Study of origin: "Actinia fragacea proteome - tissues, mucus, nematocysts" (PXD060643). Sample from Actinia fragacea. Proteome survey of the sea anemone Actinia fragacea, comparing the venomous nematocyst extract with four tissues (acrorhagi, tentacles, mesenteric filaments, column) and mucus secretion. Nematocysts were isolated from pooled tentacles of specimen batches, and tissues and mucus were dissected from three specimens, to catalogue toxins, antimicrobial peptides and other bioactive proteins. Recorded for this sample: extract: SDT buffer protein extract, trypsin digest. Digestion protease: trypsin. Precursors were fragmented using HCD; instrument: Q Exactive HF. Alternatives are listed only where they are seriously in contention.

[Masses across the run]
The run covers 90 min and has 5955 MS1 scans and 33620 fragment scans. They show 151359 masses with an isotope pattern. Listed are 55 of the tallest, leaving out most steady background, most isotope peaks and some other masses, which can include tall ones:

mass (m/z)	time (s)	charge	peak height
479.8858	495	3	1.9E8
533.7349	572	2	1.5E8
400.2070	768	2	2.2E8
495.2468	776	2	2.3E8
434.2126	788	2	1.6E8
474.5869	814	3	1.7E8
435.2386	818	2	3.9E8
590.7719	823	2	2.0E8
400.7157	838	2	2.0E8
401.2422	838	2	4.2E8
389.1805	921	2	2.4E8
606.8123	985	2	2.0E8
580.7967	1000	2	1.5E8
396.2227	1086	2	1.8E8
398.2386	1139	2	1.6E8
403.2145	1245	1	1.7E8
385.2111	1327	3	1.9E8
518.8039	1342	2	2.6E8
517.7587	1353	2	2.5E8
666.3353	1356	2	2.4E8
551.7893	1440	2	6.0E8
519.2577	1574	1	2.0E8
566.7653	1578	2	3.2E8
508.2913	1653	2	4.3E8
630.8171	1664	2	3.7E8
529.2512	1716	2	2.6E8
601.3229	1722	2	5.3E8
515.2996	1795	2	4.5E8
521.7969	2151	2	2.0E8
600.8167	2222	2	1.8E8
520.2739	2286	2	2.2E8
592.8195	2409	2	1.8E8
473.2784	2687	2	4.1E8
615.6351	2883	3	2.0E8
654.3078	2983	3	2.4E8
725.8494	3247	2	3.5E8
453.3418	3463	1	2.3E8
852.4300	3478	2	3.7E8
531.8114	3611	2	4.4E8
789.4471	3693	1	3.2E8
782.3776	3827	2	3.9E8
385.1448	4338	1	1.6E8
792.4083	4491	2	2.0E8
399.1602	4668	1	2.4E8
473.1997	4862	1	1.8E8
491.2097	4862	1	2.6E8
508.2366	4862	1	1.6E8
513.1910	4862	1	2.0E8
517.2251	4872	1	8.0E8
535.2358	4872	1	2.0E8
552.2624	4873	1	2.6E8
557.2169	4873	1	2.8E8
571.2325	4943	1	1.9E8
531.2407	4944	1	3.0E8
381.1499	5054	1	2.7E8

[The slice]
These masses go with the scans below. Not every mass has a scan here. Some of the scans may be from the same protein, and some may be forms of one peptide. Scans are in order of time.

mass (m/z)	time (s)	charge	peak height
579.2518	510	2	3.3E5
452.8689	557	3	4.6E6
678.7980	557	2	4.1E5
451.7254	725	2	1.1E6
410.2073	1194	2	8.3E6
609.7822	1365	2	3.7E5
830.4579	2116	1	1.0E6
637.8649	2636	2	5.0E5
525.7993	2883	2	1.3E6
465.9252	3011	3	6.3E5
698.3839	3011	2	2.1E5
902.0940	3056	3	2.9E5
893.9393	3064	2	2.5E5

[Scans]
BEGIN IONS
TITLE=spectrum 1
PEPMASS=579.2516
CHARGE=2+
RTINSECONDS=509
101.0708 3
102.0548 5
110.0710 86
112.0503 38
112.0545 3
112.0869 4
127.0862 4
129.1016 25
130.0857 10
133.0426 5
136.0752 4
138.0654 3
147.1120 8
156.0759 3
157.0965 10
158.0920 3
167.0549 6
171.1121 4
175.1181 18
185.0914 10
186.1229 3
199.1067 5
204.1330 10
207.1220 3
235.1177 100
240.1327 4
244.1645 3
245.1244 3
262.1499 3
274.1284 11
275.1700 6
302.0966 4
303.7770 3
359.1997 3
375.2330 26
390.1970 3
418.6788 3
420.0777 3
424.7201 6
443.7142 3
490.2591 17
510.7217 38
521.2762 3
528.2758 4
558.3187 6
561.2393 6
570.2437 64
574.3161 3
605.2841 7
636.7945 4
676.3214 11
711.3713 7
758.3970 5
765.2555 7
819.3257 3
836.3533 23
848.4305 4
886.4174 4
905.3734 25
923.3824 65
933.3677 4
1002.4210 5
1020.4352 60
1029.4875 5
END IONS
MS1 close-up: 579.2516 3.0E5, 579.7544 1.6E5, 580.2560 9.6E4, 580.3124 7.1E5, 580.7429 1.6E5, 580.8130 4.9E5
Marked peaks: y(1) +R 175.1181 | y(2) +S 262.1499 | y(3) +I 375.2330 | y(4) +D 490.2591 | y(5) +D 605.2841 | y(6) +A 676.3214 | y(7) +C(cam) 836.3533 | y(7)++ 418.6788 | y(8) +S 923.3824 | y(9) +P 1020.4352 | y(9)++ 510.7217 | b(2) +HP 235.1177 | y(1)-NH3 158.0920 | y(2)-NH3 245.1244 | y(7)-NH3 819.3257 | y(8)-H2O 905.3734 | y(9)-H2O 1002.4210 | b(7)-H2O 765.2555 | a(2) 207.1220 | parent-H2O++ 570.2437 | int(PS-CO) 157.0965 | int(PS) 185.0914 | int(ADD) 302.0966 | H immonium 110.0710 | R-NH3 immonium 112.0869 | C(cam) immonium 133.0426
Proposed sequence: HPSC(cam)ADDISR [99%]

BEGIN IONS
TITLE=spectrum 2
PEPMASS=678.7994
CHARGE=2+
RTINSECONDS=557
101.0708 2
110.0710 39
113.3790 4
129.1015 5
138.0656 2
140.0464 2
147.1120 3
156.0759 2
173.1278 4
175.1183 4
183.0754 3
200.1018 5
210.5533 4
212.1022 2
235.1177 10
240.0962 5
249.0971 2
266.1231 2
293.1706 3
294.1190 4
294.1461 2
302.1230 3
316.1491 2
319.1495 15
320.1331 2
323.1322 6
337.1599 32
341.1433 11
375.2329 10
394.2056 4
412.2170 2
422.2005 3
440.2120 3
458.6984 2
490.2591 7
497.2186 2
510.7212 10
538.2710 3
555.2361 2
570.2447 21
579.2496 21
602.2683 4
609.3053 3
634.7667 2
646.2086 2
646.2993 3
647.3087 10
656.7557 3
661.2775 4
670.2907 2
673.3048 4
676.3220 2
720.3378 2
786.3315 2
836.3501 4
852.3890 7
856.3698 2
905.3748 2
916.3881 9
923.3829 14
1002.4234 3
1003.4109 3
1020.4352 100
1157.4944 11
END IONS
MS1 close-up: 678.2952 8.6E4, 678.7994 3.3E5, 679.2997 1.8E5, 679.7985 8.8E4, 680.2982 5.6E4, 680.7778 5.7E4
Against scan 1, the neutral mass is about 199.10 Da heavier. The peaks in common include that scan's y(1), y(3), y(4), y(6), y(7), y(8), y(9) and y(9)++.
Marked peaks: y(1) +R 175.1183 | y(3) +IS 375.2329 | y(4) +D 490.2591 | y(6) +AD 676.3220 | y(7) +C(cam) 836.3501 | y(8) +S 923.3829 | y(9) +P 1020.4352 | y(9)++ 510.7212 | y(10) +H 1157.4944 | y(10)++ 579.2496 | b(2) +AQ 200.1018 | b(3) +H 337.1599 | b(6)++ +PSC(cam) 341.1433 | y(8)-H2O 905.3748 | y(9)-H2O 1002.4234 | y(9)-NH3 1003.4109 | y(10)-H2O++ 570.2447 | y(11)-NH3++ 634.7667 | b(2)-NH3 183.0754 | b(3)-H2O 319.1495 | b(3)-NH3 320.1331 | parent-NH3++ 670.2907 | int(HP) 235.1177 | int(QH) 266.1231 | int(DIS) 316.1491 | int(PSC(cam)ADD) 646.2086 | Q immonium 101.0708 | H immonium 110.0710
Proposed sequence: AQHPSC(cam)ADDISR [99%]

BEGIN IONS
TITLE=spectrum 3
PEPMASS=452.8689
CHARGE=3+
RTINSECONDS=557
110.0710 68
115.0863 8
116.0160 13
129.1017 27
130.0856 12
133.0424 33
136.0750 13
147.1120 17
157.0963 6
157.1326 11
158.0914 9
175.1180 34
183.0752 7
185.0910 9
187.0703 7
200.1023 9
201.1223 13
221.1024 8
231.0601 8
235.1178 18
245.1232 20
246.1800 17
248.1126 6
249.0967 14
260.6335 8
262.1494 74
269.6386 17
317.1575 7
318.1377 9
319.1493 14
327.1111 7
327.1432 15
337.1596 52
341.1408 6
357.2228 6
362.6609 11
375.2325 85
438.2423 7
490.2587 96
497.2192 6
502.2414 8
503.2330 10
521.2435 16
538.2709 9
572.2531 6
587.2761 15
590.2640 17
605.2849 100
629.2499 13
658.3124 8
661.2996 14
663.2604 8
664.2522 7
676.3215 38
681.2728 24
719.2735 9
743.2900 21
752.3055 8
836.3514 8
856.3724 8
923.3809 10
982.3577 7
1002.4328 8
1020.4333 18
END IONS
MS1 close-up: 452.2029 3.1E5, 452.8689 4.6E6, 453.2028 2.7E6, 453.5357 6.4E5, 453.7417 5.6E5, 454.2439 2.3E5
The same neutral mass as scan 2, in a different charge state and at about the same time. Recurring here: that scan's b(6)++, y(1), y(3), y(4), y(6), y(7), y(8) and y(9).
Marked peaks: y(1) +R 175.1180 | y(2) +S 262.1494 | y(3) +I 375.2325 | y(4) +D 490.2587 | y(5) +D 605.2849 | y(6) +A 676.3215 | y(7) +C(cam) 836.3514 | y(8) +S 923.3809 | y(9) +P 1020.4333 | b(2) +AQ 200.1023 | b(3) +H 337.1596 | b(5) +PS 521.2435 | b(6) +C(cam) 681.2728 | b(6)++ 341.1408 | b(7) +A 752.3055 | b(9) +DD 982.3577 | y(1)-NH3 158.0914 | y(2)-NH3 245.1232 | y(3)-H2O 357.2228 | y(5)-H2O 587.2761 | y(6)-H2O 658.3124 | y(9)-H2O 1002.4328 | b(2)-NH3 183.0752 | b(3)-H2O 319.1493 | b(5)-H2O 503.2330 | b(6)-H2O 663.2604 | b(6)-NH3 664.2522 | int(PS-CO) 157.0963 | int(PS) 185.0910 | int(AD) 187.0703 | int(IS) 201.1223 | int(DD) 231.0601 | int(HP) 235.1178 | H immonium 110.0710 | C(cam) immonium 133.0424
Proposed sequence: AQHPSC(cam)ADDISR [99%]

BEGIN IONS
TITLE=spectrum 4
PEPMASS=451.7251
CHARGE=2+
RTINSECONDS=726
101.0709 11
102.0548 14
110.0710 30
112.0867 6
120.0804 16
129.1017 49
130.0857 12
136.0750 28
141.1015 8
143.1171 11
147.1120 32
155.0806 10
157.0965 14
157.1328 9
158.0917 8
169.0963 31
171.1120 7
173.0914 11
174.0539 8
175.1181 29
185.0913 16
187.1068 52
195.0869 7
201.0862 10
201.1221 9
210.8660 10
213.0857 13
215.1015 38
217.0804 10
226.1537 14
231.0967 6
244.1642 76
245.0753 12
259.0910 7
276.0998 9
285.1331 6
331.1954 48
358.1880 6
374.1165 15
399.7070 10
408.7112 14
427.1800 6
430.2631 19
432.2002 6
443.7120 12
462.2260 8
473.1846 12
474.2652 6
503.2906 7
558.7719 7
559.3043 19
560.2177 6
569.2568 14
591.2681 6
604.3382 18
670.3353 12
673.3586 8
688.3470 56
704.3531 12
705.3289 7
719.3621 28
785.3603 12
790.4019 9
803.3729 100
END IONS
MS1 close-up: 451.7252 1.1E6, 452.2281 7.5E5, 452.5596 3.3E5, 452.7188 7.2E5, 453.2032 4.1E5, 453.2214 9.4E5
Marked peaks: y(1) +K 147.1120 | y(2) +P 244.1642 | y(3) +S 331.1954 | y(4) +V 430.2631 | y(5) +E 559.3043 | y(6) +E 688.3470 | y(7) +D 803.3729 | b(2) +VD 215.1015 | b(4) +EE 473.1846 | y(1)-H2O 129.1017 | y(1)-NH3 130.0857 | y(2)-H2O 226.1537 | y(6)-H2O 670.3353 | y(7)-H2O 785.3603 | a(2) 187.1068 | int(SP-CO) 157.0965 | int(SP) 185.0913 | int(DE-CO) 217.0804 | int(EE-CO) 231.0967 | int(DE) 245.0753 | int(EE) 259.0910 | int(DEE) 374.1165 | E immonium 102.0548
Proposed sequence: VDEEVSPK [99%]

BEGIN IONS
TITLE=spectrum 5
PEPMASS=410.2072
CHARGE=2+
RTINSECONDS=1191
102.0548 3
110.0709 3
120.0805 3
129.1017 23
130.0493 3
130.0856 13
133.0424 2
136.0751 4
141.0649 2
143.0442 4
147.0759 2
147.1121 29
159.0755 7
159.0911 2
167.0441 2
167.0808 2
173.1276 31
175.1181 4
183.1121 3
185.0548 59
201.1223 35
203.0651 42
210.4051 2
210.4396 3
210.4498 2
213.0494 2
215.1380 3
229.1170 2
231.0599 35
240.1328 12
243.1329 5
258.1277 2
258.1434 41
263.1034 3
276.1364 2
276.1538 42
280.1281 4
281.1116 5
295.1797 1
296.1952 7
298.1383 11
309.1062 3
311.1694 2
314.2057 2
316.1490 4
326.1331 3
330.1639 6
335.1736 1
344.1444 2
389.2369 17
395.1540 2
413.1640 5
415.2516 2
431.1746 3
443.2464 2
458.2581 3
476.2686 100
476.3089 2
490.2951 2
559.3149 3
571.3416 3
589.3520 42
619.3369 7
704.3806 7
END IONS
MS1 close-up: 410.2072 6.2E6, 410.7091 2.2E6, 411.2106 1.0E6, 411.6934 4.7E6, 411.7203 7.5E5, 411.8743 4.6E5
Marked peaks: y(1) +K 147.1121 | y(3) +EL 389.2369 | y(4) +S 476.2686 | y(5) +I 589.3520 | y(5)++ 295.1797 | y(6) +D 704.3806 | b(2) +DD 231.0599 | b(3) +I 344.1444 | b(4) +S 431.1746 | y(1)-H2O 129.1017 | y(1)-NH3 130.0856 | y(4)-H2O 458.2581 | y(5)-H2O 571.3416 | b(2)-H2O 213.0494 | b(3)-H2O 326.1331 | b(4)-H2O 413.1640 | a(2) 203.0651 | a(3) 316.1490 | int(IS-CO) 173.1276 | int(IS-H2O) 183.1121 | int(IS) 201.1223 | int(EL-CO) 215.1380 | int(DI) 229.1170 | int(EL) 243.1329 | int(ISE) 330.1639 | int(ISEL) 443.2464 | E immonium 102.0548
Proposed sequence: DDISELK [50%]; DDISLEK [20%]; none of these [30%]

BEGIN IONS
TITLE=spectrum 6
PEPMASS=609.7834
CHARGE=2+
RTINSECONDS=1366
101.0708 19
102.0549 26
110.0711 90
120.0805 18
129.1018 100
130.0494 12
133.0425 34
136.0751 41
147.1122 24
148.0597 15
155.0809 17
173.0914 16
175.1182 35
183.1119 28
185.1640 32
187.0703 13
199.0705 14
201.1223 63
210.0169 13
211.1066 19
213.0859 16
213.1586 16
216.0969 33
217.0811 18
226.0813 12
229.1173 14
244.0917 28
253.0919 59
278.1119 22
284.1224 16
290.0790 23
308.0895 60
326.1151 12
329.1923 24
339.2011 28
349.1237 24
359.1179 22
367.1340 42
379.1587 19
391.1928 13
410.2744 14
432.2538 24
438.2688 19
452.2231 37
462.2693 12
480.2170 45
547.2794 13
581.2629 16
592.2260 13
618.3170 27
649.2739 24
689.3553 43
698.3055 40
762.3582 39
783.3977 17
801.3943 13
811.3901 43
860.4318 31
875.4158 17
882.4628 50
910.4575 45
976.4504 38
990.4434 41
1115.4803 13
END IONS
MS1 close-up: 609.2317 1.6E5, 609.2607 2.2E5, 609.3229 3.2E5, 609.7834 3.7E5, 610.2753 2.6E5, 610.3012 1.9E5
Marked peaks: y(1) +R 175.1182 | y(4) +LSG 432.2538 | y(5) +D 547.2794 | y(6) +A 618.3170 | y(7) +A 689.3553 | y(9) +GE 875.4158 | y(10) +D 990.4434 | b(2) +EV 229.1173 | b(2)-H2O 211.1066 | a(1) 102.0549 | a(2) 201.1223
Proposed sequence: EVDGEAADLSGR [99%]

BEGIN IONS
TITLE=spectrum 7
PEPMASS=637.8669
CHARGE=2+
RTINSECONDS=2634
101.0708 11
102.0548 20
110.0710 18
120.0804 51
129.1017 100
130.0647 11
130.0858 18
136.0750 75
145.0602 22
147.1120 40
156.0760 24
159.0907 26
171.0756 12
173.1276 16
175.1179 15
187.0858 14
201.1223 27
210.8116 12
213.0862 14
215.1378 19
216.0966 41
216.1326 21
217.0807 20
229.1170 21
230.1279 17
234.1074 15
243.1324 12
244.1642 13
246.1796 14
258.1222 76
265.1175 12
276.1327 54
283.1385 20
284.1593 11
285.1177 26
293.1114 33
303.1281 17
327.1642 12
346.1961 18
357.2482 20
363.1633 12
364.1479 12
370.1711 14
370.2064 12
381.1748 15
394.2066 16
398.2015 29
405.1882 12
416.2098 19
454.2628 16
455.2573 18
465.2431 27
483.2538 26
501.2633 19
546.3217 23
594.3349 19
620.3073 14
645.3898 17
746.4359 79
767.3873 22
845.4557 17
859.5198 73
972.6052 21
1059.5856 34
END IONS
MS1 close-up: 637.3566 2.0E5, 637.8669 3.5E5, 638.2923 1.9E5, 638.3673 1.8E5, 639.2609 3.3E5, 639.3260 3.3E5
Marked peaks: y(1) +K 147.1120 | y(2) +V 246.1796 | y(5) +SNV 546.3217 | y(6) +V 645.3898 | y(7) +T 746.4359 | y(8) +I 859.5198 | y(9) +L 972.6052 | b(2) +SG 145.0602 | b(3) +A 216.0966 | b(4) +S 303.1281 | b(5) +L 416.2098 | y(1)-H2O 129.1017 | y(1)-NH3 130.0858 | b(4)-H2O 285.1177 | b(5)-H2O 398.2015
Proposed sequence: SGASLITVSNVVK [99%]

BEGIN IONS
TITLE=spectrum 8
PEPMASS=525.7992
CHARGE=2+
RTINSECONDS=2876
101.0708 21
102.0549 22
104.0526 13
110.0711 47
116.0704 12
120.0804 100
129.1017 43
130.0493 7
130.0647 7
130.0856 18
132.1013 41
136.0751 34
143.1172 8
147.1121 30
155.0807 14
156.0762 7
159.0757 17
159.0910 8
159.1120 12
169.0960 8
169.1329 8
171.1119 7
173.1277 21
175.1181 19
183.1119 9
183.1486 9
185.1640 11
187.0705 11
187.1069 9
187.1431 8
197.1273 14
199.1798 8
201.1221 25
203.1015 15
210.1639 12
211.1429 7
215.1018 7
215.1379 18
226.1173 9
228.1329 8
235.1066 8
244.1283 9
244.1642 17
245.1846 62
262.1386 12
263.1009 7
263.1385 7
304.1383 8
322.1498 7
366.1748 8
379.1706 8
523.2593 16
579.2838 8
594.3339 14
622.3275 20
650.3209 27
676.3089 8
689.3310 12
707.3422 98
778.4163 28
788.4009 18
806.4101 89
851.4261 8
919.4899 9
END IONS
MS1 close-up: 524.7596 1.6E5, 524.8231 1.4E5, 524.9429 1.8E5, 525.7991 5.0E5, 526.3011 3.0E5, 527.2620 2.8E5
Marked peaks: y(1) +L 132.1013 | y(2) +L 245.1846 | b(3) +SPH 322.1498 | b(4) +G 379.1706 | b(6) +SL 579.2838 | b(7) +A 650.3209 | b(8) +G 707.3422 | b(9) +V 806.4101 | b(10) +L 919.4899 | b(3)-H2O 304.1383 | b(8)-H2O 689.3310 | b(9)-H2O 788.4009 | a(7) 622.3275 | a(9) 778.4163 | int(AGV) 228.1329 | H immonium 110.0711
Proposed sequence: SPHGSLAGVLL [99%]

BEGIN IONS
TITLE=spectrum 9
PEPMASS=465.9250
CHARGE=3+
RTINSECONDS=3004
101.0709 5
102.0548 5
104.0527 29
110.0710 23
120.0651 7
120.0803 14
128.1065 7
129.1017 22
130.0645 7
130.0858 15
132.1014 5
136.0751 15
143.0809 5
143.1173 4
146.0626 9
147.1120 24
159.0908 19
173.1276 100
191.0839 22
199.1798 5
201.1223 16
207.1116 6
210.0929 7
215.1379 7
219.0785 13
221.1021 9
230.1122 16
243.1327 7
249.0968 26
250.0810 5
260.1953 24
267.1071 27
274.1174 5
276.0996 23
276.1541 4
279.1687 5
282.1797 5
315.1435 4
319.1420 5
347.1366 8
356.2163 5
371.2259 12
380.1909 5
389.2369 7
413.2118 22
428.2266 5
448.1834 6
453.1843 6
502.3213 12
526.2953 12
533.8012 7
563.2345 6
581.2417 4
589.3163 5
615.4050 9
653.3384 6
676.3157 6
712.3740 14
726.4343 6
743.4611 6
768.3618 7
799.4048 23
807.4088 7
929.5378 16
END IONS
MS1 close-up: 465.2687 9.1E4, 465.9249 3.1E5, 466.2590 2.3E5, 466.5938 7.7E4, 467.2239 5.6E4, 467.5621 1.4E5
Marked peaks: y(1) +K 147.1120 | y(2) +L 260.1953 | y(3) +E 389.2369 | y(4) +I 502.3213 | y(5) +L 615.4050 | y(6) +Q 743.4611 | y(7) +W 929.5378 | y(8)++ +H 533.8012 | b(2) +SI 201.1223 | y(1)-H2O 129.1017 | y(1)-NH3 130.0858 | y(3)-H2O 371.2259 | y(6)-NH3 726.4343 | y(9)-H2O++ 589.3163 | a(2) 173.1276 | int(LIE) 356.2163 | int(IEH) 380.1909 | int(WQL) 428.2266 | int(EHW) 453.1843 | int(EHWQ) 581.2417 | Q immonium 101.0709 | E immonium 102.0548 | H immonium 110.0710 | W immonium 159.0908
Proposed sequence: SIEHWQLIELK [99%]

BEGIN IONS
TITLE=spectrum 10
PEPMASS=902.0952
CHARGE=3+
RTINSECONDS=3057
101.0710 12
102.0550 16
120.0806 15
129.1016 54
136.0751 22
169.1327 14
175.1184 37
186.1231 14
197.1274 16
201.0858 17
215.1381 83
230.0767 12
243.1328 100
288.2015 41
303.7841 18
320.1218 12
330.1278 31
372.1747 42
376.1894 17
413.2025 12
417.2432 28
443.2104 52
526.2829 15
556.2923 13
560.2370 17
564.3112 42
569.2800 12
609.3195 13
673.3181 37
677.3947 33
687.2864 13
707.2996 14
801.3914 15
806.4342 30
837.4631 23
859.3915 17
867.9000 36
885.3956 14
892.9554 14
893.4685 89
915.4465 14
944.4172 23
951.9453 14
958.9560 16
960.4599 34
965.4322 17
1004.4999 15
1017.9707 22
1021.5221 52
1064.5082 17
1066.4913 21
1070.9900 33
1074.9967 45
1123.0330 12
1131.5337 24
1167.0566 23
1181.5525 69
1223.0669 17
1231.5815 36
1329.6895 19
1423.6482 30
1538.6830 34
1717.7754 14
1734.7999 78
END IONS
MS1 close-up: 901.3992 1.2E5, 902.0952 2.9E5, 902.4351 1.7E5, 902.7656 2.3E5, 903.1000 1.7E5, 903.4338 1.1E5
Marked peaks: y(1) +R 175.1184 | y(2) +I 288.2015 | y(3) +E 417.2432 | y(4) +F 564.3112 | y(5) +L 677.3947 | y(6) +E 806.4342 | y(7) +S 893.4685 | y(8) +Q 1021.5221 | y(9) +C(cam) 1181.5525 | y(11) +NQ 1423.6482 | y(12) +D 1538.6830 | y(14) +PV 1734.7999 | y(14)++ 867.9000 | y(16)++ +GK 960.4599 | y(17)++ +D 1017.9707 | y(18)++ +N 1074.9967 | y(19)++ +L 1131.5337 | y(20)++ +A 1167.0566 | y(21)++ +E 1231.5815 | b(2) +LE 243.1328 | b(3) +E 372.1747 | b(4) +A 443.2104 | b(5) +L 556.2923 | b(19)++ 1070.9900 | y(8)-NH3 1004.4999 | y(14)-NH3 1717.7754 | y(14)-NH3++ 859.3915 | y(16)-NH3++ 951.9453 | y(18)-NH3++ 1066.4913 | y(19)-NH3++ 1123.0330 | y(21)-NH3++ 1223.0669 | a(2) 215.1381 | int(PV-CO) 169.1327 | int(GK) 186.1231 | int(PV) 197.1274 | int(EA) 201.0858 | int(ND) 230.0767 | int(EEA) 330.1278 | Q immonium 101.0710 | E immonium 102.0550 | F immonium 120.0806
Proposed sequence: LEEALNDGKPVDNQC(cam)QSELFEIR [99%]

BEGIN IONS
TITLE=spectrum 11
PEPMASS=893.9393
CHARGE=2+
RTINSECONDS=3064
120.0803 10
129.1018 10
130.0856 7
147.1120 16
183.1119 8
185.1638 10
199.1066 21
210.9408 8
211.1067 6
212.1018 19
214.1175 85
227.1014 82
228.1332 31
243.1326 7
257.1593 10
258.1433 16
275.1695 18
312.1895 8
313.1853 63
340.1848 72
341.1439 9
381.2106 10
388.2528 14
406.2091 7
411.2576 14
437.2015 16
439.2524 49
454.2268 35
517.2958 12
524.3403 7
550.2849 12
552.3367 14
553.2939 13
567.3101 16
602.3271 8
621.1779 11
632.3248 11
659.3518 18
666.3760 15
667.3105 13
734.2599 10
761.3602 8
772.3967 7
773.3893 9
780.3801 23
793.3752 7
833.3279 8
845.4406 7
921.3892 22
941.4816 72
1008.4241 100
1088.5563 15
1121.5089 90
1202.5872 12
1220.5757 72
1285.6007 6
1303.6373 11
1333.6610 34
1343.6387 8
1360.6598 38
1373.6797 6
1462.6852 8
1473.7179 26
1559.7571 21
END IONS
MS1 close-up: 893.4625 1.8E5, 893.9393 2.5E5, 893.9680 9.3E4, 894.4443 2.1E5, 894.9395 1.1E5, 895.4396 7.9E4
Marked peaks: y(1) +K 147.1120 | y(2) +Q 275.1695 | y(3) +I 388.2528 | y(4) +E 517.2958 | y(5) +D 632.3248 | y(6) +E 761.3602 | y(7) +C(cam) 921.3892 | y(8) +S 1008.4241 | y(9) +I 1121.5089 | y(10) +V 1220.5757 | y(11) +I 1333.6610 | y(13) +PE 1559.7571 | y(13)++ 780.3801 | b(2) +IN 228.1332 | b(4) +PE 454.2268 | b(5) +I 567.3101 | b(6) +V 666.3760 | y(1)-H2O 129.1018 | y(1)-NH3 130.0856 | y(2)-H2O 257.1593 | y(2)-NH3 258.1433 | b(2)-NH3 211.1067 | b(4)-NH3 437.2015 | b(5)-NH3 550.2849 | int(PE-CO) 199.1066 | int(NP) 212.1018 | int(PE) 227.1014 | int(EI) 243.1326 | int(PEI) 340.1848 | int(NPE) 341.1439 | int(PEIV) 439.2524 | int(PEIVI) 552.3367
Proposed sequence: INPEIVISC(cam)EDEIQK [90%]

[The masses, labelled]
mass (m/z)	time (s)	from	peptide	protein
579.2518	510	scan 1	HPSC(cam)ADDISR	Golgi apparatus protein 1-like isoform X1 (A0A6P8HIS0)
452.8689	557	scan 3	AQHPSC(cam)ADDISR	Golgi apparatus protein 1-like isoform X1 (A0A6P8HIS0)
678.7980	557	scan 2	AQHPSC(cam)ADDISR	Golgi apparatus protein 1-like isoform X1 (A0A6P8HIS0)
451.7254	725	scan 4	VDEEVSPK	Caldesmon-like isoform X1 (A0A6P8I7L5)
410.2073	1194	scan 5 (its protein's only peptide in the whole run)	DDISELK (uncertain)	Uncharacterized protein LOC116292746 (A0A6P8HJE3), if the peptide is right (rests on one peptide)
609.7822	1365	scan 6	EVDGEAADLSGR	Caldesmon-like isoform X1 (A0A6P8I7L5)
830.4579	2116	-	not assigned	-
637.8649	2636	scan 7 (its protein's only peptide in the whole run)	SGASLITVSNVVK	Purple acid phosphatase (A0A6P8HI72) (rests on one peptide)
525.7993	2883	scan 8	SPHGSLAGVLL	Golgi apparatus protein 1-like isoform X1 (A0A6P8HIS0)
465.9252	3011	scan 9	SIEHWQLIELK	Golgi apparatus protein 1-like isoform X1 (A0A6P8HIS0)
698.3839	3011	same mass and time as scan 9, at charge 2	SIEHWQLIELK	Golgi apparatus protein 1-like isoform X1 (A0A6P8HIS0)
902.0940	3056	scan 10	LEEALNDGKPVDNQC(cam)QSELFEIR	Golgi apparatus protein 1-like isoform X1 (A0A6P8HIS0)
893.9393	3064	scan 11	INPEIVISC(cam)EDEIQK	Golgi apparatus protein 1-like isoform X1 (A0A6P8HIS0)

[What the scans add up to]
- Scans 1, 2, 3, 8, 9, 10 and 11: 6 peptides of Golgi apparatus protein 1-like isoform X1 (LOC116292546, A0A6P8HIS0, Actinia tenebrosa). These scans cover residues 97-108, 372-382, 384-406, 415-429 and 712-722 of its 1141 residues.
- Scans 4 and 6: 2 peptides of Caldesmon-like isoform X1 (LOC116296751, A0A6P8I7L5, Actinia tenebrosa). These scans cover residues 193-204 and 332-339 of its 956 residues.